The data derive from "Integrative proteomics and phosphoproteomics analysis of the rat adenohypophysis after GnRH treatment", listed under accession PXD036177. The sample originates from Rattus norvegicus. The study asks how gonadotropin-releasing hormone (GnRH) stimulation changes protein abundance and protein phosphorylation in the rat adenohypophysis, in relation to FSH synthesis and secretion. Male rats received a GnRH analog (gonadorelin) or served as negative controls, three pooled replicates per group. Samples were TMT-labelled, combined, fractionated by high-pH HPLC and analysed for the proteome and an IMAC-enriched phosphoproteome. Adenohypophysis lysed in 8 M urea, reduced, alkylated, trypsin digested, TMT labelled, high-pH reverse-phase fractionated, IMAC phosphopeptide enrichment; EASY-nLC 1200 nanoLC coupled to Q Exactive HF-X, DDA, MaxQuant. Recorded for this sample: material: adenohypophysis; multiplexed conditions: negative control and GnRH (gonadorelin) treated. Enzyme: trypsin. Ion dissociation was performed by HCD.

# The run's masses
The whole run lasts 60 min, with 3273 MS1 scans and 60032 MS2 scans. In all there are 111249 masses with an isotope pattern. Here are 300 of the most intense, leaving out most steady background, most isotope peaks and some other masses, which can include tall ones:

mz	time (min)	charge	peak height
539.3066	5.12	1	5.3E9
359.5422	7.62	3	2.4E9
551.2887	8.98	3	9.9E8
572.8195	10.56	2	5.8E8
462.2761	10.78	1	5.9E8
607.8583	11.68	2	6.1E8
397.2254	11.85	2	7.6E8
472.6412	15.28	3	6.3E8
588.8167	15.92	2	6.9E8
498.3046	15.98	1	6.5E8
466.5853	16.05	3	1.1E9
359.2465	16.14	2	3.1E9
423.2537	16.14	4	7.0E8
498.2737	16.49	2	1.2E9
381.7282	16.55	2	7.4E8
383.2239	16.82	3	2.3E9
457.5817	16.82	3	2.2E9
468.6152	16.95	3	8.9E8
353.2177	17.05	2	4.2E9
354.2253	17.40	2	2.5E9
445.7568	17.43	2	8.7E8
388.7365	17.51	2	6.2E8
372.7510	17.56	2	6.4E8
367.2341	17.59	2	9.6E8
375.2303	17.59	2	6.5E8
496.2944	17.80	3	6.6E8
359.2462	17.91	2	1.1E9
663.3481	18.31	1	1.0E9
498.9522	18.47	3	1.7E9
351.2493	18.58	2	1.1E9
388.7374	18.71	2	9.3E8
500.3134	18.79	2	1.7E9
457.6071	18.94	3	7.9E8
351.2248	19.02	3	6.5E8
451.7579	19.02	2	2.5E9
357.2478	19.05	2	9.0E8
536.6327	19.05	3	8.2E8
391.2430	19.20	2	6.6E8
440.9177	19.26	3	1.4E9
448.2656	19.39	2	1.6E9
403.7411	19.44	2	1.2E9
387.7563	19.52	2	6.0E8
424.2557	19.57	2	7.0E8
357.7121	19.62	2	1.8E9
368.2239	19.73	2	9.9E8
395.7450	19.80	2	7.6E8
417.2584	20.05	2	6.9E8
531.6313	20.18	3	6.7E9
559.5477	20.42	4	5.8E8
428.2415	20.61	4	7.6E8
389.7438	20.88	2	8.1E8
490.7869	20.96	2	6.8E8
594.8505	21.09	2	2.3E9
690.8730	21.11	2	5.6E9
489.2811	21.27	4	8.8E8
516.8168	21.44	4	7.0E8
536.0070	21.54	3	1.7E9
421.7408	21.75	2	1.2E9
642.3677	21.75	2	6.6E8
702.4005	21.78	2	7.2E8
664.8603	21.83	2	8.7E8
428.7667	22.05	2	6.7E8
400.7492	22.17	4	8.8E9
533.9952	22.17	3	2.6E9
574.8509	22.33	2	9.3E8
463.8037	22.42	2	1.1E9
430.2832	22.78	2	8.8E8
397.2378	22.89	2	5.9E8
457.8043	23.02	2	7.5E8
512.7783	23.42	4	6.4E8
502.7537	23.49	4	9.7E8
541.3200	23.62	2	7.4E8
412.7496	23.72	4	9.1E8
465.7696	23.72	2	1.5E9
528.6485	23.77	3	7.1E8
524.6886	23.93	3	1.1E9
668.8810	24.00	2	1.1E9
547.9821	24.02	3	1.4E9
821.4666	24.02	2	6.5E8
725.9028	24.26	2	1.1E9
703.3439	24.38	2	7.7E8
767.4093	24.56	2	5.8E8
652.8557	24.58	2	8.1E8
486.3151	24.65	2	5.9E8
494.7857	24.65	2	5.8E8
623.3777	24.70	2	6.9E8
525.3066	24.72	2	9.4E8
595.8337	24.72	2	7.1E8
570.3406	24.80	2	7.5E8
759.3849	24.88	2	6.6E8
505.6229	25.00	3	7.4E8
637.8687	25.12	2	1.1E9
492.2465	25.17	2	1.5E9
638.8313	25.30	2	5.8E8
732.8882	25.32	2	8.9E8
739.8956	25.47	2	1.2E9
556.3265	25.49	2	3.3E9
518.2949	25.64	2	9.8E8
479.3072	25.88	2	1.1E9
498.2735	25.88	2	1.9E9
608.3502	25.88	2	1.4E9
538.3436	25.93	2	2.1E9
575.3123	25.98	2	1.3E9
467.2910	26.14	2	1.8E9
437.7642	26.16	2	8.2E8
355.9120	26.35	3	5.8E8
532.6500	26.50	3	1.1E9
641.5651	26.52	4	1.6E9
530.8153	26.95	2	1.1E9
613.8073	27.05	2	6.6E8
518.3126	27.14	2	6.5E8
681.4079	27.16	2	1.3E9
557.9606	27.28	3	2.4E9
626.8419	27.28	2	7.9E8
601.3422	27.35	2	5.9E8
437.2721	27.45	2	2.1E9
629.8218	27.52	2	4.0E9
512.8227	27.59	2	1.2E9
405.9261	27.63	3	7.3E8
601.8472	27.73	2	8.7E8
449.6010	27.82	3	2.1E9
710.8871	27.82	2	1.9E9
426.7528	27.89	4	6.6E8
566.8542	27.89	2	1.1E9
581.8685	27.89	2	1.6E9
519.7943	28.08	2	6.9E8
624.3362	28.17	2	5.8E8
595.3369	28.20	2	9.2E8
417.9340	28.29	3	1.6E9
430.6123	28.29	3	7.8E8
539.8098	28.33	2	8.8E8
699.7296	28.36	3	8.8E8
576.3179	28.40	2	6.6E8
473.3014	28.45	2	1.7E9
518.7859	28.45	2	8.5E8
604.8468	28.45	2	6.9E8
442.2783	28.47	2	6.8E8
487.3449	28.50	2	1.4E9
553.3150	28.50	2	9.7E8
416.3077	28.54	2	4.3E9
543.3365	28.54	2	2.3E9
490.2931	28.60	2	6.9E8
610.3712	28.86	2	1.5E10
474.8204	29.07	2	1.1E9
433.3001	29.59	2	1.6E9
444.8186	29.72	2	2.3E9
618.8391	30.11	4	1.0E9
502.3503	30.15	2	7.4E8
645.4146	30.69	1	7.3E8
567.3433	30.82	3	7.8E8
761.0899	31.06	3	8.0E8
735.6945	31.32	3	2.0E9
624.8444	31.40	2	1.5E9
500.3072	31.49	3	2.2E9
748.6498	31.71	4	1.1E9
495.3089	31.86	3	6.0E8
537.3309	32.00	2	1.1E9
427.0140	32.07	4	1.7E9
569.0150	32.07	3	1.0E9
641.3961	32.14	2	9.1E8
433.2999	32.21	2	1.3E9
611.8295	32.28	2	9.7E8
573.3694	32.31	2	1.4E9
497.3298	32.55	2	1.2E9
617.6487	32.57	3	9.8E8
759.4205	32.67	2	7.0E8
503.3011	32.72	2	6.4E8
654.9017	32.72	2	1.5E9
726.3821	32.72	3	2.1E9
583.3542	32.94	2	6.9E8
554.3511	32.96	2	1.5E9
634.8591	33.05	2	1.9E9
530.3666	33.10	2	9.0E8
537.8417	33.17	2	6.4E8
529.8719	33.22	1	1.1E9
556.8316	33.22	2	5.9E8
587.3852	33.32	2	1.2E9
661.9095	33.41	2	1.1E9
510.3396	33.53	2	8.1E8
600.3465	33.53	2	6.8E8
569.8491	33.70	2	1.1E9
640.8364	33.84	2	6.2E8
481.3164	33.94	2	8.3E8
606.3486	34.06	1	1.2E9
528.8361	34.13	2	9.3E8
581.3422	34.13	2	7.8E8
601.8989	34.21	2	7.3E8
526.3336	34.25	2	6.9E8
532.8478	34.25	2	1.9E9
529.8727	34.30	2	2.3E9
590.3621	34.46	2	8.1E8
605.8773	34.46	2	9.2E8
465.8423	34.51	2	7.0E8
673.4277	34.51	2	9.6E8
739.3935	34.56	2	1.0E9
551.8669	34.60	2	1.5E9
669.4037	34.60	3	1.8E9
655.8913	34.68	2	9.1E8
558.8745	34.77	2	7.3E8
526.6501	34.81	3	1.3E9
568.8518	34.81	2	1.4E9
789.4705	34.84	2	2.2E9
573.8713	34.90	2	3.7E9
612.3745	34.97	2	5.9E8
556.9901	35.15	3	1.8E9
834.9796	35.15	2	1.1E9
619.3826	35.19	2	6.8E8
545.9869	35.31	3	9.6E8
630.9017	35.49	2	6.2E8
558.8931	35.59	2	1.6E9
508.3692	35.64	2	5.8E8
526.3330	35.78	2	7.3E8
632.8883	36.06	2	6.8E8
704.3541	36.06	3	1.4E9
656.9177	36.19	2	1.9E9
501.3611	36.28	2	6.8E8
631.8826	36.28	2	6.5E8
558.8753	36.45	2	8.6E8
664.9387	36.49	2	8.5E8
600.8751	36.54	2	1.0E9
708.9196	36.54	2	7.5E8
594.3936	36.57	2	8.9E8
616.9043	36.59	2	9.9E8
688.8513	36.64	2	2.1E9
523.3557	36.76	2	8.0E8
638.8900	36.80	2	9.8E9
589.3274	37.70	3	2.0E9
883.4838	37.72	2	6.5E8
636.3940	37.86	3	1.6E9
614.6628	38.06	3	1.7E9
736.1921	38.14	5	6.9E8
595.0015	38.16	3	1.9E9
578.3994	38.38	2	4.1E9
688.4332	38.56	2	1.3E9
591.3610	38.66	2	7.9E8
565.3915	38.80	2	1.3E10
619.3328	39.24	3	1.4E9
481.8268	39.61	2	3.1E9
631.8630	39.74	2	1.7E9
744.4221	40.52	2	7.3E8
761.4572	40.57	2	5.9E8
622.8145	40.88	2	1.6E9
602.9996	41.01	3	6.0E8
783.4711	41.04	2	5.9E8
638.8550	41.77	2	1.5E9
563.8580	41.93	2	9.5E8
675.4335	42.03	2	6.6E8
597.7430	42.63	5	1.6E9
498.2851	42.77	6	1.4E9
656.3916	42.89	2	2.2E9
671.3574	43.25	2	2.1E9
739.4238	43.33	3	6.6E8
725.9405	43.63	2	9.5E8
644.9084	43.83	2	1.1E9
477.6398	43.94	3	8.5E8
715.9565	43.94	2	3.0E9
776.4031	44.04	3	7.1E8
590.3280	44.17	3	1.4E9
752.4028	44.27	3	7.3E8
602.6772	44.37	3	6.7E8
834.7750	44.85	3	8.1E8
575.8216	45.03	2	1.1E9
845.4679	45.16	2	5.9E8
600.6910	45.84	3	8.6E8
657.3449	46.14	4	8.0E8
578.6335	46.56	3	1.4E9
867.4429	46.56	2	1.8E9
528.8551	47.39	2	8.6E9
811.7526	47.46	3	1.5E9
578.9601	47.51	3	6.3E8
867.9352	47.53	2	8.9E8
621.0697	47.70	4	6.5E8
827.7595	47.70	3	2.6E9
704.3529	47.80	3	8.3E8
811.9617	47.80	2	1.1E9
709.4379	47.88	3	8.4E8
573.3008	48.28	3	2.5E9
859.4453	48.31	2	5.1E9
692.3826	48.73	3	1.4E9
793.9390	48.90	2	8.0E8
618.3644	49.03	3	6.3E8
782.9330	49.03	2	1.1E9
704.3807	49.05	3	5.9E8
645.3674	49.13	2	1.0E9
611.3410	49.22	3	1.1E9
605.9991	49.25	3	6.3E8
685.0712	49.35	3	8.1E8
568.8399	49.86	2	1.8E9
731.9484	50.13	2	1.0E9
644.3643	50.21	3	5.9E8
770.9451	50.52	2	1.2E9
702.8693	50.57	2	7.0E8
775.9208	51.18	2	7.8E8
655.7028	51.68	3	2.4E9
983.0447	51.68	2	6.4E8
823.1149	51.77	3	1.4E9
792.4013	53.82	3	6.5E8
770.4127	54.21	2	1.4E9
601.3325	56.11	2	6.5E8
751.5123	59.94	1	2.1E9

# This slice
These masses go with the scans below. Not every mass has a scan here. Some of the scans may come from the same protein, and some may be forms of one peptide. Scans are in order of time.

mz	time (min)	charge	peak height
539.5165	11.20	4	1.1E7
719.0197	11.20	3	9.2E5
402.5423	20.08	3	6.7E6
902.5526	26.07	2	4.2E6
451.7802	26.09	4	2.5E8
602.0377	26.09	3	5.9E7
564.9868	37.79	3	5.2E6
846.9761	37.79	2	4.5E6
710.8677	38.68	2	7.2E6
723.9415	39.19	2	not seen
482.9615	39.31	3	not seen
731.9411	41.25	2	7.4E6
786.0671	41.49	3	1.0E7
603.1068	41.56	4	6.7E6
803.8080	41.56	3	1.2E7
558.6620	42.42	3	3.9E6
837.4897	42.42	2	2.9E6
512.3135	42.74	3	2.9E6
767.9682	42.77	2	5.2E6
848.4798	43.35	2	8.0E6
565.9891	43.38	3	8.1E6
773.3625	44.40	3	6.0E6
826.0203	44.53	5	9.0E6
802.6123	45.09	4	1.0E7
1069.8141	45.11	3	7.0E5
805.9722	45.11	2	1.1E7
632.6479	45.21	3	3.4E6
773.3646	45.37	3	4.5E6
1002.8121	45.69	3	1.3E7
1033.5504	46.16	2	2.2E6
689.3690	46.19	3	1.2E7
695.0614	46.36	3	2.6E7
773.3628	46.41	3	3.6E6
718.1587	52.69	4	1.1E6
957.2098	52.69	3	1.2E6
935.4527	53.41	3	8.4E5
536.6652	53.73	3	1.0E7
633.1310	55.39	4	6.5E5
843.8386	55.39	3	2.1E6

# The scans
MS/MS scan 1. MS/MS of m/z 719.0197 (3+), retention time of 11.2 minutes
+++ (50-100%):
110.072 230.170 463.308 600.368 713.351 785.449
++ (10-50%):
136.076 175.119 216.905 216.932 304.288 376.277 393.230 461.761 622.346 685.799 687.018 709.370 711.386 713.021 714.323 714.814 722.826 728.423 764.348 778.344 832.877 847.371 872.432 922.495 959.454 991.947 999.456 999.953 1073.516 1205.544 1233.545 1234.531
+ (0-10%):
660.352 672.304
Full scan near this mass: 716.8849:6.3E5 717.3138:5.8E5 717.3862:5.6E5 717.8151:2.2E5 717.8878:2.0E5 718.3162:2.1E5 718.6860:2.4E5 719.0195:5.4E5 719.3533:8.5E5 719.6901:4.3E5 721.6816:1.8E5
Fragment assignments: 376.277 y1 +K[+229.1629]; 463.308 y2 +S; 600.368 y3 +H; 728.423 y4 +Q; 785.449 y5 +G; 922.495 y6 +H; 461.761 y6^2; 393.230 b1 +[+229.1629]-Y; 622.346 b3 +TQ; 709.370 b4 +S; 872.432 b5 +Y; 959.454 b6 +S; 1073.516 b7 +N; 1233.545 b8 +C[+57.0215]; 685.799 b9^2 +H; 714.323 b10^2 +G; 778.344 b11^2 +Q; 711.386 y4-NH3; 1205.544 a8; 713.021 precursor-H2O^3; 713.351 precursor-NH3^3; 110.072 H immonium; 136.076 Y immonium; 230.170 cleaved tag
Proposed peptide: [+229.1629]-YTQSYSNC[+57.0215]HGQHSK[+229.1629], almost certain
Source protein: Alpha-1-macroglobulin (A1m, Q63041)

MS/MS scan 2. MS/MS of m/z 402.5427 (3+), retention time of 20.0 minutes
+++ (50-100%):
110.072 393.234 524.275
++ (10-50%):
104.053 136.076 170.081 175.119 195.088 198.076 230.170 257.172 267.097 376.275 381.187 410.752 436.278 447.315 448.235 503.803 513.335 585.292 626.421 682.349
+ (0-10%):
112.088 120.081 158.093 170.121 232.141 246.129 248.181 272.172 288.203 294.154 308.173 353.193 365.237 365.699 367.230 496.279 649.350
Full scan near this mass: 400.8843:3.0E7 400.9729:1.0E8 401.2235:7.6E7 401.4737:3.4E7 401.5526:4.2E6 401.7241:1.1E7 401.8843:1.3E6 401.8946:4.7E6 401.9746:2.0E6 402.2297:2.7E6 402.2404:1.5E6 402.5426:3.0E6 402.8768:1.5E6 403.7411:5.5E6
Fragment assignments: 175.119 y1 +R; 288.203 y2 +I; 448.235 y3 +C[+57.0215]; 585.292 y4 +H; 682.349 y5 +P; 393.234 b1 +[+229.1629]-Y; 524.275 b2 +M; 158.093 y1-NH3; 365.237 a1; 496.279 a2; 104.053 M immonium; 110.072 H immonium; 112.088 R-NH3 immonium; 136.076 Y immonium; 230.170 cleaved tag
Proposed peptide: [+229.1629]-YMPHC[+57.0215]IR, almost certain
Source protein: Alpha-1-macroglobulin (A1m, Q63041)

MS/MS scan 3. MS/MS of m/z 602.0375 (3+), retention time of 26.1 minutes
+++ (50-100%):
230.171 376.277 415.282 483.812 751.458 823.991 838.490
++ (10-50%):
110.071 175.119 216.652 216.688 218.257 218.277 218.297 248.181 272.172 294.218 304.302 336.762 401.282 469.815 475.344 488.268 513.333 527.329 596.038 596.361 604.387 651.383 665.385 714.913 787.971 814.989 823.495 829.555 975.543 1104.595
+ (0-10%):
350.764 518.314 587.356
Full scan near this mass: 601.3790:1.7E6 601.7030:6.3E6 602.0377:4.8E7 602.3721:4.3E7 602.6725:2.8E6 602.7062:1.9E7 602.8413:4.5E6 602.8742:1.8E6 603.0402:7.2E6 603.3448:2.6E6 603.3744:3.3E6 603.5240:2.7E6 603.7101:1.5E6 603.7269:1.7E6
Fragment assignments: 376.277 y1 +K[+229.1629]; 475.344 y2 +V; 604.387 y3 +E; 751.458 y4 +F; 838.490 y5 +S; 975.543 y6 +H; 1104.595 y7 +E; 294.218 b1^2 +[+229.1629]-K[+229.1629]; 350.764 b2^2 +I; 829.555 b3 +E; 415.282 b3^2; 483.812 b4^2 +H; 527.329 b5^2 +S; 665.385 b7^2 +FE; 714.913 b8^2 +V; 587.356 y3-NH3; 596.038 precursor-H2O^3; 596.361 precursor-NH3^3; 110.071 H immonium; 230.171 cleaved tag
Proposed peptide: [+229.1629]-K[+229.1629]IEHSFEVK[+229.1629], almost certain
Source protein: Alpha-1-macroglobulin (A1m, Q63041)

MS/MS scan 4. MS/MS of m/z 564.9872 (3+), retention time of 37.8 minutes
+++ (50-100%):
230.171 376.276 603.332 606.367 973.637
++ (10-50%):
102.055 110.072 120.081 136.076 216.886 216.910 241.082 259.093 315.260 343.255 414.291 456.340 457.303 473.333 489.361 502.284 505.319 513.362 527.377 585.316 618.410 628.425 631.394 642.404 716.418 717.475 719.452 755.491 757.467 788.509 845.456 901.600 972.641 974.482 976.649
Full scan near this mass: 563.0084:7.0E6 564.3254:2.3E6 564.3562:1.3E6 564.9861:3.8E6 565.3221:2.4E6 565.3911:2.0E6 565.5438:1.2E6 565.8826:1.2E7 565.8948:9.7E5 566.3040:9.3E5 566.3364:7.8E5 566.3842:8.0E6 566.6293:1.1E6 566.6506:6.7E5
Fragment assignments: 376.276 y1 +K[+229.1629]; 505.319 y2 +E; 606.367 y3 +T; 719.452 y4 +L; 502.284 b4; 603.332 b5 +T; 716.418 b6 +I; 845.456 b7 +E; 585.316 b5-H2O; 102.055 E immonium; 230.171 cleaved tag
Proposed peptide: [+229.1629]-SGGATIEELTEK[+229.1629], almost certain
Source protein: Protein SON (Son, F1MAQ7)

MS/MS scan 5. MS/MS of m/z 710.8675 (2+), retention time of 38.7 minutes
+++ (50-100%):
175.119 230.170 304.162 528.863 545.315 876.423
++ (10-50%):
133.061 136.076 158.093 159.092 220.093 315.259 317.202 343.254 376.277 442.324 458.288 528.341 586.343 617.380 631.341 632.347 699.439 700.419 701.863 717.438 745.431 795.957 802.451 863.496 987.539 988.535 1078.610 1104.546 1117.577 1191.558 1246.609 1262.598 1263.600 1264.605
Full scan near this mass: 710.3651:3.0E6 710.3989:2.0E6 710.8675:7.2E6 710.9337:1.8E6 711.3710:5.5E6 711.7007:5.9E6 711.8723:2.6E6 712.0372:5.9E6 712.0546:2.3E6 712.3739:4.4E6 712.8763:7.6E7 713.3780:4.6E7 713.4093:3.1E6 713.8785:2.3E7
Fragment assignments: 175.119 y1 +R; 304.162 y2 +E; 876.423 y7; 317.202 b1 +[+229.1629]-S; 545.315 b3 +LD; 632.347 b4 +S; 745.431 b5 +L; 802.451 b6 +G; 988.535 b7 +W; 1117.577 b8 +E; 1246.609 b9 +E; 158.093 y1-NH3; 717.438 a5; 701.863 precursor-H2O^2; 159.092 W immonium; 230.170 cleaved tag
Proposed peptide: [+229.1629]-SLDSLGWEER, almost certain
Source protein: 4'-phosphopantetheine phosphatase (Pank4, Q923S8)

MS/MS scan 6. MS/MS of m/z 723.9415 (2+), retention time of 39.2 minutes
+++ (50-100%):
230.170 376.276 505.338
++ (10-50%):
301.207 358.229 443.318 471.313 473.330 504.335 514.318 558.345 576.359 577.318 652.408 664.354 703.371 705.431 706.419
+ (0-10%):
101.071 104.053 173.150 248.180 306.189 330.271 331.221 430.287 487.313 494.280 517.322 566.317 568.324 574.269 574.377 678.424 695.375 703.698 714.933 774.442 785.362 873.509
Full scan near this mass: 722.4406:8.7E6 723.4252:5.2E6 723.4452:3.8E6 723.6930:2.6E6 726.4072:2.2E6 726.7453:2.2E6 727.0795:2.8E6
Fragment assignments: 376.276 y1 +K[+229.1629]; 473.330 y2 +P; 574.377 y3 +T; 331.221 b1 +[+229.1629]-T; 430.287 b2 +V; 517.322 b3 +S; 774.442 b5 +WA; 873.509 b6 +V; 714.933 precursor-H2O^2; 230.170 cleaved tag
Proposed peptide: [+229.1629]-TVSWAVTPK[+229.1629], almost certain
Source protein: Alpha-1-macroglobulin (A1m, Q63041)

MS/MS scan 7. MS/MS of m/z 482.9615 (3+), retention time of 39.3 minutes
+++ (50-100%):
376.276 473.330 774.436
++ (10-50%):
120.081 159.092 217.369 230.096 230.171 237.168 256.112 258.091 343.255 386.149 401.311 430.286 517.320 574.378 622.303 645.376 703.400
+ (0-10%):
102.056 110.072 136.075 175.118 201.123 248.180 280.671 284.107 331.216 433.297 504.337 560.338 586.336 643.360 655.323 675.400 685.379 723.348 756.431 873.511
Same neutral mass as scan 6, at another charge and at about the same time. Recurring here: that scan's b1, b2, b3, b5, b6, y1, y2 and y3.
Fragment assignments: 376.276 y1 +K[+229.1629]; 473.330 y2 +P; 237.168 y2^2; 574.378 y3 +T; 331.216 b1 +[+229.1629]-T; 430.286 b2 +V; 517.320 b3 +S; 703.400 b4 +W; 774.436 b5 +A; 873.511 b6 +V; 756.431 b5-H2O; 675.400 a4; 201.123 int. VT; 159.092 W immonium; 230.171 cleaved tag
Proposed peptide: [+229.1629]-TVSWAVTPK[+229.1629], almost certain
Source protein: Alpha-1-macroglobulin (A1m, Q63041)

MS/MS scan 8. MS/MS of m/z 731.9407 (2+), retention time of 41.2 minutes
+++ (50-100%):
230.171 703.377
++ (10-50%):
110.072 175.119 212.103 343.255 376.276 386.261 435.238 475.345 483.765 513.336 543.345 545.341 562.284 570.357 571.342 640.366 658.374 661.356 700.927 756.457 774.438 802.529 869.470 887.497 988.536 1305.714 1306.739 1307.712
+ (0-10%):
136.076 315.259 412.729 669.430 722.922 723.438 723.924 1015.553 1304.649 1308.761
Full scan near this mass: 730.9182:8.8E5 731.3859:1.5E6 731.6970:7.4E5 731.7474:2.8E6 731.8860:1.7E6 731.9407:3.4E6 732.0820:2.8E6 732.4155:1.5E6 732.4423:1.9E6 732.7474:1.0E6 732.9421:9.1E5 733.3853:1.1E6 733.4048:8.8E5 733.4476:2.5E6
Fragment assignments: 376.276 y1 +K[+229.1629]; 475.345 y2 +V; 802.529 y5 +IVD; 562.284 b3 +[+229.1629]-SNM; 661.356 b4 +V; 774.438 b5 +I; 988.536 b7 +VD; 230.171 cleaved tag
Proposed peptide: [+229.1629]-SNMVIVDVK[+229.1629], almost certain
Source protein: Alpha-1-macroglobulin (A1m, Q63041)

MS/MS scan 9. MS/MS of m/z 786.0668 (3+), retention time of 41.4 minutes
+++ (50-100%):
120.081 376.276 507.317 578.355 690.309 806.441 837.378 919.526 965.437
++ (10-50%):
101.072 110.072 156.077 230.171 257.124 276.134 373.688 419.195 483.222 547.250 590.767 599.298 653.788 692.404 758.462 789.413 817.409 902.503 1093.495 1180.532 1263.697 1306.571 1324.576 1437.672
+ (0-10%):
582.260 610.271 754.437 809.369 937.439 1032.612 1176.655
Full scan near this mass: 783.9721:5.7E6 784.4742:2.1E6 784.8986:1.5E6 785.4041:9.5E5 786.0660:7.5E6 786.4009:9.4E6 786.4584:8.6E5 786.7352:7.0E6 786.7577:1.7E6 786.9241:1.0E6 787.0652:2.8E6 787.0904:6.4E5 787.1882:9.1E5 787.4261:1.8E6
Fragment assignments: 376.276 y1 +K[+229.1629]; 507.317 y2 +M; 578.355 y3 +A; 692.404 y4 +N; 806.441 y5 +N; 919.526 y6 +L; 1032.612 y7 +L; 1176.655 y9 +GS; 1263.697 y10 +S; 690.309 b4; 837.378 b5 +F; 965.437 b6 +Q; 1093.495 b7 +Q; 1180.532 b8 +S; 1324.576 b10 +GS; 1437.672 b11 +L; 789.413 y5-NH3; 902.503 y6-NH3; 1306.571 b10-H2O; 937.439 a6; 257.124 int. QQ; 276.134 int. FQ; 101.072 Q immonium; 120.081 F immonium; 230.171 cleaved tag
Proposed peptide: [+229.1629]-ENGC[+57.0215]FQQSGSLLNNAMK[+229.1629], almost certain
Source protein: Alpha-1-macroglobulin (A1m, Q63041)

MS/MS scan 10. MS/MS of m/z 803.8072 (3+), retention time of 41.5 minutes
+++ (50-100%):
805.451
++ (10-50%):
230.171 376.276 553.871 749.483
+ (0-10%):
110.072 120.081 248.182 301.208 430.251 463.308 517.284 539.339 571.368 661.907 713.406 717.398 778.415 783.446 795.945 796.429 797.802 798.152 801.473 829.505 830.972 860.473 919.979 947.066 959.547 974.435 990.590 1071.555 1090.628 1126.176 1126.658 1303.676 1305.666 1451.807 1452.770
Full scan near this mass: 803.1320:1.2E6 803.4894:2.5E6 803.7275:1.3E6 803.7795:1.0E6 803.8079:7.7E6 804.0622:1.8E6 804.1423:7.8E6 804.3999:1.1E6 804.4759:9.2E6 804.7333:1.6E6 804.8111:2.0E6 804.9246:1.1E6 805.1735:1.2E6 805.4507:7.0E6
Fragment assignments: 376.276 y1 +K[+229.1629]; 539.339 y2 +Y; 749.483 y4 +PI; 553.871 y5^2 +K[+229.1629]; 661.907 y7^2 +TD; 947.066 y12^2; 990.590 y13^2 +S; 301.208 b1 +[+229.1629]-A; 430.251 b2 +E; 517.284 b3 +S; 713.406 b5 +PV; 860.473 b6 +F; 959.547 b7 +V; 1303.676 b10 +QTD; 830.972 b11^2 +K[+229.1629]; 797.802 precursor-H2O^3; 120.081 F immonium; 230.171 cleaved tag
Proposed peptide: [+229.1629]-AESPVFVQTDK[+229.1629]PIYK[+229.1629], almost certain
Source protein: Alpha-1-macroglobulin (A1m, Q63041)

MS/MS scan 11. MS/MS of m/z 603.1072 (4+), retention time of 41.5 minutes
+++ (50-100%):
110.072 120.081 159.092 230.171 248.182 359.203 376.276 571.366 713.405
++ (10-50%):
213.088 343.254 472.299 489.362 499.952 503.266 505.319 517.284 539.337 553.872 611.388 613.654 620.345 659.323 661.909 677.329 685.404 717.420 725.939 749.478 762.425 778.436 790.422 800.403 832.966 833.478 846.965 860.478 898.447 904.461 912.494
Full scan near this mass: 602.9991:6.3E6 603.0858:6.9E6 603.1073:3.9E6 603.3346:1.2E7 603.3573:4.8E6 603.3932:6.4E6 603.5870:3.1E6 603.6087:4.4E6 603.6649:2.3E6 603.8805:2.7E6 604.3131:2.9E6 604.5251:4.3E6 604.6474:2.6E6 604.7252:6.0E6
Same neutral mass as scan 10, at another charge and at about the same time. Shared peaks include scan 10's b3, b5, b6, y1, y2, y4, y5^2 and y7^2.
Fragment assignments: 376.276 y1 +K[+229.1629]; 539.337 y2 +Y; 749.478 y4 +PI; 553.872 y5^2 +K[+229.1629]; 611.388 y6^2 +D; 661.909 y7^2 +T; 725.939 y8^2 +Q; 517.284 b3 +[+229.1629]-AES; 713.405 b5 +PV; 860.478 b6 +F; 717.420 y8-NH3^2; 120.081 F immonium; 230.171 cleaved tag
Proposed peptide: [+229.1629]-AESPVFVQTDK[+229.1629]PIYK[+229.1629], almost certain
Source protein: Alpha-1-macroglobulin (A1m, Q63041)

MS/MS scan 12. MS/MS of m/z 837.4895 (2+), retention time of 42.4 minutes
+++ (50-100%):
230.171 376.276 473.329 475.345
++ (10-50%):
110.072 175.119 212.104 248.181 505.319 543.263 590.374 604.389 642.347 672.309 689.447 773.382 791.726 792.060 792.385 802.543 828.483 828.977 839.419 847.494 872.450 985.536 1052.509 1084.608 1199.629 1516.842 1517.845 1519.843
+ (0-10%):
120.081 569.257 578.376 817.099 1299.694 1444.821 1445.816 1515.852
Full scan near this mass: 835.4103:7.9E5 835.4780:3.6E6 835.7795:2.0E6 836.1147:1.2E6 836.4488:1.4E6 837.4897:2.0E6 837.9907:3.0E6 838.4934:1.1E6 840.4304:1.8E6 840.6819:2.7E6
Relative to scan 8, the neutral mass is about 211.10 Da heavier. Recurring here: that scan's y1 and y2. Moved by the same mass: scan 8's b3 to 773.382 (b5 here), b4 to 872.450 (b6 here), b5 to 985.536 (b7 here), b7 to 1199.629 (b9 here).
Fragment assignments: 376.276 y1 +K[+229.1629]; 475.345 y2 +V; 590.374 y3 +D; 689.447 y4 +V; 642.347 b4; 773.382 b5 +M; 872.450 b6 +V; 985.536 b7 +I; 1084.608 b8 +V; 1199.629 b9 +D; 828.483 precursor-H2O^2; 828.977 precursor-NH3^2; 230.171 cleaved tag
Proposed peptide: [+229.1629]-PNSNMVIVDVK[+229.1629], almost certain
Source protein: Alpha-1-macroglobulin (A1m, Q63041)

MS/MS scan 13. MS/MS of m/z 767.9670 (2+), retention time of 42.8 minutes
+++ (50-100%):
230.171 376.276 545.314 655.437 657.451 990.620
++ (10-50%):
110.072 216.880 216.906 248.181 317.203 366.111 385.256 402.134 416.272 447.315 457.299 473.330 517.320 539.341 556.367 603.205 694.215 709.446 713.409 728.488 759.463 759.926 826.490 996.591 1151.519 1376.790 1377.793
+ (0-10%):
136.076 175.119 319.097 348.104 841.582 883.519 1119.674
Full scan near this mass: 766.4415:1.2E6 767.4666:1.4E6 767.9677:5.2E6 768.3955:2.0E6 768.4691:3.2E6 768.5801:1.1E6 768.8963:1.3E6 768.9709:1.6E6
Fragment assignments: 376.276 y1 +K[+229.1629]; 539.341 y2 +Y; 709.446 y4 +GI; 990.620 y7 +PAL; 1119.674 y8 +E; 317.203 b1 +[+229.1629]-S; 416.272 b2 +V; 545.314 b3 +E; 713.409 b5 +PA; 826.490 b6 +L; 883.519 b7 +G; 996.591 b8 +I; 517.320 a3; 136.076 Y immonium; 230.171 cleaved tag
Proposed peptide: [+229.1629]-SVEPALGIYK[+229.1629], almost certain
Source protein: Alpha-1-macroglobulin (A1m, Q63041)

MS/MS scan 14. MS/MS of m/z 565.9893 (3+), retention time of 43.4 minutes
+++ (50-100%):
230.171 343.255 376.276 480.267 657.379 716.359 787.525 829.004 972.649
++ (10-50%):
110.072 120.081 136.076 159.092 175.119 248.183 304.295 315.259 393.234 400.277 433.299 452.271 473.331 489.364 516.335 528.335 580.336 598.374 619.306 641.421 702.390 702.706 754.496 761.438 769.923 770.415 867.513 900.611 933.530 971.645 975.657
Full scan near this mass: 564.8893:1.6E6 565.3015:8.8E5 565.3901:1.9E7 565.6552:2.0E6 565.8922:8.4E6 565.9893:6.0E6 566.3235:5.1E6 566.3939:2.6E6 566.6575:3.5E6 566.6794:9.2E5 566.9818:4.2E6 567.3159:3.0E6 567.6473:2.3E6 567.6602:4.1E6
Fragment assignments: 175.119 y1 +R; 619.306 y5; 716.359 y6 +P; 657.379 b5; 867.513 b7 +PL; 230.171 cleaved tag
Proposed peptide: [+229.1629]-AGIEGPLLPSEVER, highly likely
Source protein: Protein SON (Son, F1MAQ7)

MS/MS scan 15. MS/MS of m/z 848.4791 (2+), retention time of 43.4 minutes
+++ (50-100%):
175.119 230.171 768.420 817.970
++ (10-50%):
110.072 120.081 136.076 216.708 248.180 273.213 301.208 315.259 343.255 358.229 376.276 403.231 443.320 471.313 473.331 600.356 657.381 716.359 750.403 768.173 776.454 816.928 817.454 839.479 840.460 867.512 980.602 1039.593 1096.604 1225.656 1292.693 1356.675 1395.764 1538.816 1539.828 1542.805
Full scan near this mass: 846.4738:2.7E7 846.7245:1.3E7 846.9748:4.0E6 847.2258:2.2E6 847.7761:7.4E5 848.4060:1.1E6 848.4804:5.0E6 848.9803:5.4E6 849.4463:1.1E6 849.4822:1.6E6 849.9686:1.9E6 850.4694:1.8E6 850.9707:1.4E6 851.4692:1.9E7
The same neutral mass as scan 14, in a different charge state and at about the same time. The peaks in common include scan 14's b5, b7, y1 and y6.
Fragment assignments: 175.119 y1 +R; 403.231 y3 +VE; 716.359 y6 +PSE; 1039.593 y9 +PLL; 1096.604 y10 +G; 1225.656 y11 +E; 1395.764 y13 +GI; 301.208 b1 +[+229.1629]-A; 358.229 b2 +G; 471.313 b3 +I; 600.356 b4 +E; 657.381 b5 +G; 867.512 b7 +PL; 980.602 b8 +L; 273.213 a1; 443.320 a3; 839.479 precursor-H2O^2; 230.171 cleaved tag
Proposed peptide: [+229.1629]-AGIEGPLLPSEVER, almost certain
Source protein: Protein SON (Son, F1MAQ7)

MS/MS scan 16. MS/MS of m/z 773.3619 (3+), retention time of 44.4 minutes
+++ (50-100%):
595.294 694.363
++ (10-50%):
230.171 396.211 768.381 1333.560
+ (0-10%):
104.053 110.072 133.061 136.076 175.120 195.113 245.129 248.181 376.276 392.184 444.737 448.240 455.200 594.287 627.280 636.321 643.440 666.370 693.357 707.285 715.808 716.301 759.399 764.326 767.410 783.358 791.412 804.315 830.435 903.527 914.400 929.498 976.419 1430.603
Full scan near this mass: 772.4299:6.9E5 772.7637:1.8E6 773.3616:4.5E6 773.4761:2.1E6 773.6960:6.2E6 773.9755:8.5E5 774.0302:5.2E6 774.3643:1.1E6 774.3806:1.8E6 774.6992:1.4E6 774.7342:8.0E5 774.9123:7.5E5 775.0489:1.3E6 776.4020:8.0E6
Fragment assignments: 175.120 y1 +R; 759.399 y6; 830.435 y7 +A; 929.498 y8 +V; 636.321 b4; 783.358 b5 +M[+15.9949]; 914.400 b6 +M; 104.053 M immonium; 230.171 cleaved tag
Proposed peptide: [+229.1629]-TSSMM[+15.9949]MMGASEVAQEVEVR, highly likely
Source protein: Alpha-1-macroglobulin (A1m, Q63041)

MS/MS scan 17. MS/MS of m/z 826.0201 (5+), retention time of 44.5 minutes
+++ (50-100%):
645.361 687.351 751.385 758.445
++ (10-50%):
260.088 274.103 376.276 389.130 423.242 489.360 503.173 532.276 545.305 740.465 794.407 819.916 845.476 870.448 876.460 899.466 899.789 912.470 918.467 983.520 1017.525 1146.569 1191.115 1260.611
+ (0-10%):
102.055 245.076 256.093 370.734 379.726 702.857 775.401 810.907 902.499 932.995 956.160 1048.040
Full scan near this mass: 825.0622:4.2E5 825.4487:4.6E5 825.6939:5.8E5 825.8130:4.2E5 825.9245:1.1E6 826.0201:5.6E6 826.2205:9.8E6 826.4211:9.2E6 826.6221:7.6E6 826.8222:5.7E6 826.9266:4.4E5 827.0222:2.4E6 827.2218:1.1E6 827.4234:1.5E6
Fragment assignments: 376.276 y1 +K[+229.1629]; 489.360 y2 +L; 740.465 y5 +GGH; 370.734 y5^2; 545.305 y8^2 +PHD; 702.857 y11^2 +GEE; 751.385 y12^2 +P; 819.916 y13^2 +H; 876.460 y14^2 +L; 932.995 y15^2 +L; 983.520 y16^2 +T; 1048.040 y17^2 +E; 775.401 y19^3 +TQ; 1191.115 y20^2 +G; 794.407 y20^3; 870.448 y22^3 +EV; 918.467 y24^3 +GS; 956.160 y25^3 +L; 532.276 b3 +[+229.1629]-GMN; 645.361 b4 +L; 758.445 b5 +L; 845.476 b6 +S; 902.499 b7 +G; 1017.525 b8 +D; 1146.569 b9 +E; 1260.611 b10 +N; 810.907 y13-H2O^2; 245.076 int. DE; 256.093 int. GSE-H2O; 260.088 int. SGD; 274.103 int. GSE; 389.130 int. SGDE; 102.055 E immonium
Proposed peptide: [+229.1629]-GMNLLSGDENLGSEVGTQETLLHPGEEPHDGGHLK[+229.1629], almost certain
Source protein: Protein SON (Son, F1MAQ7)

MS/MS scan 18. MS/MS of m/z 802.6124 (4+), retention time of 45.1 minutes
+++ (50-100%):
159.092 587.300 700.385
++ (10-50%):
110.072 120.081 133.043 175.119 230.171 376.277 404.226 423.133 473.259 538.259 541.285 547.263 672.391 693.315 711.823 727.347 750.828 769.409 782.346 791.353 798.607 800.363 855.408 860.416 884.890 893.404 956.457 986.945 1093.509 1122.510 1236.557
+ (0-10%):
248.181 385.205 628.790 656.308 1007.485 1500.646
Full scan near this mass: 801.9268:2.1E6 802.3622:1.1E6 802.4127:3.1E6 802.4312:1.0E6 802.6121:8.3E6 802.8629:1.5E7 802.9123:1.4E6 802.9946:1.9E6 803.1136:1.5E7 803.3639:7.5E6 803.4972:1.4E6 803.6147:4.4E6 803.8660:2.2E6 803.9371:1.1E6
Fragment assignments: 175.119 y1 +R; 404.226 y4 +SAA; 541.285 y5 +H; 656.308 y6 +D; 727.347 y7 +A; 855.408 y8 +Q; 956.457 y9 +T; 1093.509 y10 +H; 547.263 y10^2; 628.790 y11^2 +Y; 693.315 y12^2 +E; 1500.646 y13 +D; 750.828 y13^2; 800.363 y14^2 +V; 893.404 y15^2 +W; 473.259 b2 +[+229.1629]-QN[+0.9840]; 587.300 b3 +N; 700.385 b4 +I; 860.416 b5 +C[+57.0215]; 1007.485 b6 +F; 1122.510 b7 +D; 1236.557 b8 +N; 538.259 y10-H2O^2; 791.353 y14-H2O^2; 884.890 y15-NH3^2; 672.391 a4; 423.133 int. C[+57.0215]FD; 110.072 H immonium; 120.081 F immonium; 133.043 C(cam) immonium; 159.092 W immonium; 230.171 cleaved tag
Proposed peptide: [+229.1629]-QN[+0.9840]NIC[+57.0215]FDNWWVDEYHTQADHSAAR, more likely than not; [+229.1629]-Q[+0.9840]NNIC[+57.0215]FDNWWVDEYHTQADHSAAR, less likely
Source protein: Alpha-1-macroglobulin (A1m, Q63041)

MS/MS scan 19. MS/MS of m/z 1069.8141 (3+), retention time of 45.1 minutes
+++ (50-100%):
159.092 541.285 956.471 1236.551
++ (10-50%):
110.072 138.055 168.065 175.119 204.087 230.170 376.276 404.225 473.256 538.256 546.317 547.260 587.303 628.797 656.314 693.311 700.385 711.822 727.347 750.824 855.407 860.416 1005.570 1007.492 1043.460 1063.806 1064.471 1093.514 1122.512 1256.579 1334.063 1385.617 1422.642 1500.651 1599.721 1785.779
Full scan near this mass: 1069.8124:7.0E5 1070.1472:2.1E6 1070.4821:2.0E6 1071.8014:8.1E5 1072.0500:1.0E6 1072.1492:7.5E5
Fragment assignments: 175.119 y1 +R; 404.225 y4 +SAA; 541.285 y5 +H; 656.314 y6 +D; 727.347 y7 +A; 855.407 y8 +Q; 956.471 y9 +T; 1093.514 y10 +H; 547.260 y10^2; 1256.579 y11 +Y; 628.797 y11^2; 1385.617 y12 +E; 693.311 y12^2; 1500.651 y13 +D; 750.824 y13^2; 1599.721 y14 +V; 1785.779 y15 +W; 1043.460 y17^2 +NW; 473.256 b2 +[+229.1629]-QN[+0.9840]; 587.303 b3 +N; 700.385 b4 +I; 860.416 b5 +C[+57.0215]; 1007.492 b6 +F; 1122.512 b7 +D; 1236.551 b8 +N; 1422.642 b9 +W; 1334.063 b19^2; 538.256 y10-H2O^2; 1063.806 precursor-H2O^3; 110.072 H immonium; 159.092 W immonium; 230.170 cleaved tag
Proposed peptide: [+229.1629]-QN[+0.9840]NIC[+57.0215]FDNWWVDEYHTQADHSAAR, more likely than not; [+229.1629]-Q[+0.9840]NNIC[+57.0215]FDNWWVDEYHTQADHSAAR, less likely
Source protein: Alpha-1-macroglobulin (A1m, Q63041)

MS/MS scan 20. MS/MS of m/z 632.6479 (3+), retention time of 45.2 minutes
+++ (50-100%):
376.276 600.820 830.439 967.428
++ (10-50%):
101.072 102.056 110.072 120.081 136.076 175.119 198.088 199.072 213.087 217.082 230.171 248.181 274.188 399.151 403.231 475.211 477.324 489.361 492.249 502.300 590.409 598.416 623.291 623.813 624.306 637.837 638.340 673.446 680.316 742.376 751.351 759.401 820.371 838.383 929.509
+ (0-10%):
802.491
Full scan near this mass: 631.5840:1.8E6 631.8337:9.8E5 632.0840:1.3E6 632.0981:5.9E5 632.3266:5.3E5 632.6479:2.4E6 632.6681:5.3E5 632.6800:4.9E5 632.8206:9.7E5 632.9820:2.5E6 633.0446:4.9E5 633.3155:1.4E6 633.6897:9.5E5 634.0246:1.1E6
Compared with scan 16, this peptide measures about 422.14 Da lighter. Recurring here: scan 16's y1, y6, y7 and y8. Shifted by that mass: scan 16's b6 to 492.249 (b2 here).
Fragment assignments: 175.119 y1 +R; 274.188 y2 +V; 403.231 y3 +E; 502.300 y4 +V; 759.401 y6 +QE; 830.439 y7 +A; 929.509 y8 +V; 492.249 b2 +[+229.1629]-MM; 623.291 b3 +M; 680.316 b4 +G; 751.351 b5 +A; 838.383 b6 +S; 967.428 b7 +E; 742.376 y6-NH3; 820.371 b6-H2O; 101.072 Q immonium; 102.056 E immonium; 230.171 cleaved tag
Proposed peptide: [+229.1629]-MMMGASEVAQEVEVR, almost certain
Source protein: Alpha-1-macroglobulin (A1m, Q63041)

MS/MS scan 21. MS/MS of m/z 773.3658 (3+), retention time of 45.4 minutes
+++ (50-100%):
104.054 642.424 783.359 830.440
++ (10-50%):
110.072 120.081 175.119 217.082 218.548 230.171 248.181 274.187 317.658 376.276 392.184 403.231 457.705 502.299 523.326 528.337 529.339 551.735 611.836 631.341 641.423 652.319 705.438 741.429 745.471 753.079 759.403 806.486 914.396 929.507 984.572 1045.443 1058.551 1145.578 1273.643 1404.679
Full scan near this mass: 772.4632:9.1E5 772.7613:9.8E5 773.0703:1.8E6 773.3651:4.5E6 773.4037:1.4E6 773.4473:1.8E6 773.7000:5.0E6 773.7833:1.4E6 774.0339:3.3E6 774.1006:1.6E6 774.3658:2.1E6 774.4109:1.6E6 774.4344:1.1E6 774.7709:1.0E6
The same precursor as scan 16. A modification may sit on another residue here, which would move the fragments between the two sites. The peaks in common include scan 16's b5, b6, y1, y6, y7 and y8.
Fragment assignments: 175.119 y1 +R; 274.187 y2 +V; 403.231 y3 +E; 502.299 y4 +V; 631.341 y5 +E; 759.403 y6 +Q; 830.440 y7 +A; 929.507 y8 +V; 1058.551 y9 +E; 1145.578 y10 +S; 1273.643 y12 +GA; 1404.679 y13 +M; 652.319 b4; 783.359 b5 +M; 914.396 b6 +M; 1045.443 b7 +M; 217.082 int. SE; 104.054 M immonium; 230.171 cleaved tag
Proposed peptide: [+229.1629]-TSSM[+15.9949]MMMGASEVAQEVEVR, almost certain
Source protein: Alpha-1-macroglobulin (A1m, Q63041)

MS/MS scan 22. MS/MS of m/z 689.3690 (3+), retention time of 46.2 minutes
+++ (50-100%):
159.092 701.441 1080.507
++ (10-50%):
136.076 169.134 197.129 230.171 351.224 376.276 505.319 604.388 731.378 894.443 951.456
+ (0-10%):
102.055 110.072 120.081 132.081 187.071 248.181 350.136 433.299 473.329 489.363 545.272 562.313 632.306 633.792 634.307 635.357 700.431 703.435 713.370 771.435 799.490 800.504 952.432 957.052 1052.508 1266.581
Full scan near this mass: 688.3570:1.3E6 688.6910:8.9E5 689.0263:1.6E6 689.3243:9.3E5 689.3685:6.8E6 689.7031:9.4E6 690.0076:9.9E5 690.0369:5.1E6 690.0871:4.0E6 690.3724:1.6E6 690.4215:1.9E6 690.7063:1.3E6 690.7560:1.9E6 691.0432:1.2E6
Fragment assignments: 376.276 y1 +K[+229.1629]; 505.319 y2 +E; 604.388 y3 +V; 701.441 y4 +P; 351.224 y4^2; 800.504 y5 +V; 545.272 b3 +[+229.1629]-EAD; 632.306 b4 +S; 731.378 b5 +V; 894.443 b6 +Y; 951.456 b7 +G; 1080.507 b8 +E; 1266.581 b9 +W; 713.370 b5-H2O; 1052.508 a8; 169.134 int. VP-CO; 187.071 int. AD; 197.129 int. VP; 350.136 int. YGE; 102.055 E immonium; 136.076 Y immonium; 159.092 W immonium; 230.171 cleaved tag
Proposed peptide: [+229.1629]-EADSVYGEWVPVEK[+229.1629], almost certain
Source protein: Protein SON (Son, F1MAQ7)

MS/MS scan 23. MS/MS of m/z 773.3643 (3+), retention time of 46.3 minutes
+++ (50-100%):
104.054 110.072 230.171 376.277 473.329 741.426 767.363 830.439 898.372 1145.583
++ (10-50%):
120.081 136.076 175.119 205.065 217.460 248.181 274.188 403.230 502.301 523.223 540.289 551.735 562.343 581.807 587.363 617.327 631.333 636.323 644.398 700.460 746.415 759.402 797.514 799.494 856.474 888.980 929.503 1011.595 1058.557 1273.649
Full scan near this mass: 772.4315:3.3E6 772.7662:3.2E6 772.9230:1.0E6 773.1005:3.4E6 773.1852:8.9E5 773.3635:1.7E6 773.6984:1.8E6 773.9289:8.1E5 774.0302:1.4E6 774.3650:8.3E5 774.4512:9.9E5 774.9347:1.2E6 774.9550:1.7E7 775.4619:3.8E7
Same precursor as scan 21. A modification may sit on another residue here, which would move the fragments between the two sites. Recurring here: that scan's y3, y4, y6, y7, y8, y9, y10 and y12.
Fragment assignments: 175.119 y1 +R; 274.188 y2 +V; 403.230 y3 +E; 502.301 y4 +V; 759.402 y6 +QE; 830.439 y7 +A; 929.503 y8 +V; 1058.557 y9 +E; 1145.583 y10 +S; 1273.649 y12 +GA; 636.323 b4; 767.363 b5 +M; 104.054 M immonium; 230.171 cleaved tag
Proposed peptide: [+229.1629]-TSSMMM[+15.9949]MGASEVAQEVEVR, about even; [+229.1629]-TSSMMMM[+15.9949]GASEVAQEVEVR, less likely
Source protein: Alpha-1-macroglobulin (A1m, Q63041)

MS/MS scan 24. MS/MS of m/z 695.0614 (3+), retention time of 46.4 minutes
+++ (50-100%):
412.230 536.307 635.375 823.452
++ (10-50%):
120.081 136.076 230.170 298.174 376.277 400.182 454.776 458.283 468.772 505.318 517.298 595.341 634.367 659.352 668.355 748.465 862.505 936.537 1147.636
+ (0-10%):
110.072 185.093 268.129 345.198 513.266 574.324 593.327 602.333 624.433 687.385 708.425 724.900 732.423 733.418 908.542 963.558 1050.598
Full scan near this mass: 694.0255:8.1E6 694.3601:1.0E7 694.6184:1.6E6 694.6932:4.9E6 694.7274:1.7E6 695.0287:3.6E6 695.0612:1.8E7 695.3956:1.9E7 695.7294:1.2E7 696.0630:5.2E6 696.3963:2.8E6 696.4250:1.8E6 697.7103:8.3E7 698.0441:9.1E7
Fragment assignments: 376.277 y1 +K[+229.1629]; 536.307 y2 +C[+57.0215]; 635.375 y3 +V; 748.465 y4 +L; 862.505 y5 +N; 963.558 y6 +T; 1147.636 y8 +PS; 574.324 y8^2; 345.198 b1 +[+229.1629]-D; 458.283 b2 +I; 595.341 b3 +H; 298.174 b3^2; 708.425 b4 +L; 823.452 b5 +D; 412.230 b5^2; 936.537 b6 +L; 468.772 b6^2; 517.298 b7^2 +P; 668.355 b10^2 +STN; 724.900 b11^2 +L; 602.333 b9-H2O^2; 659.352 b10-H2O^2; 908.542 a6; 185.093 int. PS; 400.182 int. PSTN; 513.266 int. PSTNL; 110.072 H immonium; 230.170 cleaved tag
Proposed peptide: [+229.1629]-DIHLDLPSTNLVC[+57.0215]K[+229.1629], almost certain
Source protein: Protein SON (Son, F1MAQ7)

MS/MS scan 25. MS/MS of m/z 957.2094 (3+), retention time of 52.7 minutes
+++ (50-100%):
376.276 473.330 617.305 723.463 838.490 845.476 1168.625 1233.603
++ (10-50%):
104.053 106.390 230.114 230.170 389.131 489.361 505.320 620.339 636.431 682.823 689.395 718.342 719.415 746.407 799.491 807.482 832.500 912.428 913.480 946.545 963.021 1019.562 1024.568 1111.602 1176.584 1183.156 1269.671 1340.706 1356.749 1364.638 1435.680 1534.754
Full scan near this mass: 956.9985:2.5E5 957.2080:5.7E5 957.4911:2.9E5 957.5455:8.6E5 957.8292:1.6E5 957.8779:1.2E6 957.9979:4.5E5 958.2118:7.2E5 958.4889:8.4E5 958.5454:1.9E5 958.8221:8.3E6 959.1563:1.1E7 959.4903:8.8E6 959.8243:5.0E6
Fragment assignments: 376.276 y1 +K[+229.1629]; 505.320 y2 +E; 719.415 y4 +VD; 832.500 y5 +L; 913.480 b14^2; 963.021 b15^2 +V; 1019.562 b16^2 +L; 1183.156 b19^2 +LVD; 230.170 cleaved tag
Proposed peptide: [+229.1629]-ANTFYRPGLPFFGQVLLVDEK[+229.1629], highly likely
Source protein: Alpha-1-macroglobulin (A1m, Q63041)

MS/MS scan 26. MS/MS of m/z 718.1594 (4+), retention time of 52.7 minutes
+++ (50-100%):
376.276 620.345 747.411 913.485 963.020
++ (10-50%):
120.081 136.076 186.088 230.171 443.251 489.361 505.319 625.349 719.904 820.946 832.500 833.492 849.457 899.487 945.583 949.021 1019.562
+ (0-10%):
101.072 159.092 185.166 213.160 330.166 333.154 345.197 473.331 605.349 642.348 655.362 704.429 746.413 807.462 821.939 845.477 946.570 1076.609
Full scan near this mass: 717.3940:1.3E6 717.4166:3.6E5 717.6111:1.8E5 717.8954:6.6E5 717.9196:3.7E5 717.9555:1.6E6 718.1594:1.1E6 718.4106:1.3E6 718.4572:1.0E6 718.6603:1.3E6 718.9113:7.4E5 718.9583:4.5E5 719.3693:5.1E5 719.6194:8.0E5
Same neutral mass as scan 25, in a different charge state and at about the same time. The peaks in common include that scan's b14^2, b15^2, b16^2, y1, y2 and y5.
Fragment assignments: 376.276 y1 +K[+229.1629]; 505.319 y2 +E; 620.345 y3 +D; 832.500 y5 +LV; 945.583 y6 +L; 625.349 b9^2; 747.411 b11^2 +PF; 820.946 b12^2 +F; 849.457 b13^2 +G; 913.485 b14^2 +Q; 963.020 b15^2 +V; 1019.562 b16^2 +L; 185.166 int. VL-CO; 186.088 int. GQ; 213.160 int. VL; 333.154 int. FGQ; 101.072 Q immonium; 120.081 F immonium; 136.076 Y immonium; 230.171 cleaved tag
Proposed peptide: [+229.1629]-ANTFYRPGLPFFGQVLLVDEK[+229.1629], almost certain
Source protein: Alpha-1-macroglobulin (A1m, Q63041)

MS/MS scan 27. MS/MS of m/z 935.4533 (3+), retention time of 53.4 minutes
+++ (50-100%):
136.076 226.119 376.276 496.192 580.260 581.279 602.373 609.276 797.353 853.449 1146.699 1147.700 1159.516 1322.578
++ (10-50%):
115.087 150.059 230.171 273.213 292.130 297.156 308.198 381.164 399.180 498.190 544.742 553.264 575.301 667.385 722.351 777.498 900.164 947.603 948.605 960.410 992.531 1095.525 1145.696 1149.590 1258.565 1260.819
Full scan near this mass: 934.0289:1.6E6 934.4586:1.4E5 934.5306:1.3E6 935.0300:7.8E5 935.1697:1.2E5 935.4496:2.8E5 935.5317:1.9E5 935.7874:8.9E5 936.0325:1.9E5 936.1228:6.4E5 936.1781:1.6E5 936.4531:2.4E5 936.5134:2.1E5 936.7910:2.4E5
Fragment assignments: 150.059 y1 +M; 553.264 b2 +[+229.1629]-YC[+57.0215]; 797.353 b4 +PM[+15.9949]; 960.410 b5 +Y; 1159.516 b7 +QA; 1322.578 b8 +Y; 297.156 int. PQA; 308.198 int. PPL; 667.385 int. PPLPYV; 136.076 Y immonium; 230.171 cleaved tag
Proposed peptide: [+229.1629]-YC[+57.0215]PM[+15.9949]YQAYPPLPYVGEPQALAM, more likely than not; [+229.1629]-YC[+57.0215]P[+15.9949]MYQAYPPLPYVGEPQALAM, less likely
Source protein: Alpha-1-macroglobulin (A1m, Q63041)

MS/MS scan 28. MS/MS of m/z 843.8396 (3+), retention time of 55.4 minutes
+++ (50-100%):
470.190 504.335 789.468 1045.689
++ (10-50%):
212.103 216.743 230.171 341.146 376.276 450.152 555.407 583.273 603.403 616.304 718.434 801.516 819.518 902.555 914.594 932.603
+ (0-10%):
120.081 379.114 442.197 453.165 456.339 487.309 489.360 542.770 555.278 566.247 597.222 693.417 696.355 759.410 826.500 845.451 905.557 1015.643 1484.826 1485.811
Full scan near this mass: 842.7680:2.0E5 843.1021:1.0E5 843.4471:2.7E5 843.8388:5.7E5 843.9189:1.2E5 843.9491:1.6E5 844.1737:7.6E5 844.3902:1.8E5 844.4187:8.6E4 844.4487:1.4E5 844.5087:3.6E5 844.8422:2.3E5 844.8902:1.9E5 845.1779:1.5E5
Fragment assignments: 376.276 y1 +K[+229.1629]; 504.335 y2 +Q; 603.403 y3 +V; 718.434 y4 +D; 789.468 y5 +A; 902.555 y6 +I; 1015.643 y7 +L; 1484.826 y11; 456.339 b2 +[+229.1629]-LI; 555.407 b3 +V; 819.518 b5 +YT; 932.603 b6 +I; 1045.689 b7 +L; 487.309 y2-NH3; 801.516 b5-H2O; 914.594 b6-H2O; 212.103 int. PN; 341.146 int. PNE; 470.190 int. PNEE; 583.273 int. PNEEL; 696.355 int. PNEELI; 230.171 cleaved tag
Proposed peptide: [+229.1629]-LIVYTILPNEELIADVQK[+229.1629], almost certain
Source protein: Alpha-1-macroglobulin (A1m, Q63041)

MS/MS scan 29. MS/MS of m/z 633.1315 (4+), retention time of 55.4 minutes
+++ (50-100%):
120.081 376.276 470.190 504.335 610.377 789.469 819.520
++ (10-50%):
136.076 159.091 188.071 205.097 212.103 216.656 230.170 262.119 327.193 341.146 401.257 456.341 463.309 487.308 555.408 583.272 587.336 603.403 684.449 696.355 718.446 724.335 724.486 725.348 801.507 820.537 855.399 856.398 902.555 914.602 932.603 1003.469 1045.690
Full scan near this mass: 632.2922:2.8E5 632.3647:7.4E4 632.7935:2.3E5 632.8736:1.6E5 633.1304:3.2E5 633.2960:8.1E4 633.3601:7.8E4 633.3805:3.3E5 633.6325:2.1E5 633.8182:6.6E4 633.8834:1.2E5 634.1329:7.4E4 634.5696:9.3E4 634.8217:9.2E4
Same neutral mass as scan 28, in a different charge state and at about the same time. The peaks in common include scan 28's b5, b6, b7, y1, y2, y3, y5 and y6.
Fragment assignments: 376.276 y1 +K[+229.1629]; 504.335 y2 +Q; 603.403 y3 +V; 789.469 y5 +AD; 902.555 y6 +I; 456.341 b2 +[+229.1629]-LI; 555.408 b3 +V; 819.520 b5 +YT; 932.603 b6 +I; 1045.690 b7 +L; 487.308 y2-NH3; 801.507 b5-H2O; 914.602 b6-H2O; 212.103 int. PN; 341.146 int. PNE; 470.190 int. PNEE; 583.272 int. PNEEL; 696.355 int. PNEELI; 136.076 Y immonium; 230.170 cleaved tag
Proposed peptide: [+229.1629]-LIVYTILPNEELIADVQK[+229.1629], almost certain
Source protein: Alpha-1-macroglobulin (A1m, Q63041)

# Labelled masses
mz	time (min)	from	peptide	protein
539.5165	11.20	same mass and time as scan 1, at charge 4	[+229.1629]-YTQSYSNC[+57.0215]HGQHSK[+229.1629]	A1m
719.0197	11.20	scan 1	[+229.1629]-YTQSYSNC[+57.0215]HGQHSK[+229.1629]	A1m
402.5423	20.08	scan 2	[+229.1629]-YMPHC[+57.0215]IR	A1m
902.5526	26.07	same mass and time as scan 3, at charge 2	[+229.1629]-K[+229.1629]IEHSFEVK[+229.1629]	A1m
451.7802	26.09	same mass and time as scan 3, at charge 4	[+229.1629]-K[+229.1629]IEHSFEVK[+229.1629]	A1m
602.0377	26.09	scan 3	[+229.1629]-K[+229.1629]IEHSFEVK[+229.1629]	A1m
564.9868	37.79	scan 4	[+229.1629]-SGGATIEELTEK[+229.1629]	Son
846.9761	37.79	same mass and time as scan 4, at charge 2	[+229.1629]-SGGATIEELTEK[+229.1629]	Son
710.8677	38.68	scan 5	[+229.1629]-SLDSLGWEER	Pank4
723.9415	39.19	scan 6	[+229.1629]-TVSWAVTPK[+229.1629]	A1m
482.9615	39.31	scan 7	[+229.1629]-TVSWAVTPK[+229.1629]	A1m
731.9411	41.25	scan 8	[+229.1629]-SNMVIVDVK[+229.1629]	A1m
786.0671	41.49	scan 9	[+229.1629]-ENGC[+57.0215]FQQSGSLLNNAMK[+229.1629]	A1m
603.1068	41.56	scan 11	[+229.1629]-AESPVFVQTDK[+229.1629]PIYK[+229.1629]	A1m
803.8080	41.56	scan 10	[+229.1629]-AESPVFVQTDK[+229.1629]PIYK[+229.1629]	A1m
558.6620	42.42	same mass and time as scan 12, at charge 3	[+229.1629]-PNSNMVIVDVK[+229.1629]	A1m
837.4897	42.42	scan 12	[+229.1629]-PNSNMVIVDVK[+229.1629]	A1m
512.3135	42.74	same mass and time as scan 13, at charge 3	[+229.1629]-SVEPALGIYK[+229.1629]	A1m
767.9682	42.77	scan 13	[+229.1629]-SVEPALGIYK[+229.1629]	A1m
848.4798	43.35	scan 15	[+229.1629]-AGIEGPLLPSEVER	Son
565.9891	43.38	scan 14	[+229.1629]-AGIEGPLLPSEVER	Son
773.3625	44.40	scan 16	[+229.1629]-TSSMM[+15.9949]MMGASEVAQEVEVR	A1m
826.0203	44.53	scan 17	[+229.1629]-GMNLLSGDENLGSEVGTQETLLHPGEEPHDGGHLK[+229.1629]	Son
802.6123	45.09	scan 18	[+229.1629]-QN[+0.9840]NIC[+57.0215]FDNWWVDEYHTQADHSAAR (site uncertain)	A1m
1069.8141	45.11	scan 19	[+229.1629]-QN[+0.9840]NIC[+57.0215]FDNWWVDEYHTQADHSAAR (site uncertain)	A1m
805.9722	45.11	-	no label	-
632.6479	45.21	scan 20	[+229.1629]-MMMGASEVAQEVEVR	A1m
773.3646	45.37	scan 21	[+229.1629]-TSSM[+15.9949]MMMGASEVAQEVEVR	A1m
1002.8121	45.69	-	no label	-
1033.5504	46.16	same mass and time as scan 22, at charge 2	[+229.1629]-EADSVYGEWVPVEK[+229.1629]	Son
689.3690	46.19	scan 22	[+229.1629]-EADSVYGEWVPVEK[+229.1629]	Son
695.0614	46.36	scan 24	[+229.1629]-DIHLDLPSTNLVC[+57.0215]K[+229.1629]	Son
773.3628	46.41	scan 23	[+229.1629]-TSSMMM[+15.9949]MGASEVAQEVEVR (site uncertain)	A1m
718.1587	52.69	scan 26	[+229.1629]-ANTFYRPGLPFFGQVLLVDEK[+229.1629]	A1m
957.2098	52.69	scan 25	[+229.1629]-ANTFYRPGLPFFGQVLLVDEK[+229.1629]	A1m
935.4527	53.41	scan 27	[+229.1629]-YC[+57.0215]PM[+15.9949]YQAYPPLPYVGEPQALAM (site uncertain)	A1m
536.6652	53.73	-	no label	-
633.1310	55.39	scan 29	[+229.1629]-LIVYTILPNEELIADVQK[+229.1629]	A1m
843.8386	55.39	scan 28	[+229.1629]-LIVYTILPNEELIADVQK[+229.1629]	A1m

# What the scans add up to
- Scans 1, 2, 3, 6, 7, 8, 9, 10, 11, 12, 13, 16, 18, 19, 20, 21, 23, 25, 26, 27, 28 and 29: 15 peptides of Alpha-1-macroglobulin (A1m, Q63041). These scans cover residues 123-137, 193-202, 212-220, 270-283, 354-374, 426-449, 539-556, 688-709, 724-742, 831-837, 869-877, 1091-1107 and 1398-1408 of its 1500 residues.
- Scans 4, 14, 15, 17, 22 and 24: 5 peptides of Protein SON (Son, F1MAQ7). These scans cover residues 1510-1544, 1685-1698, 1770-1783, 2117-2128 and 2207-2220 of its 2446 residues.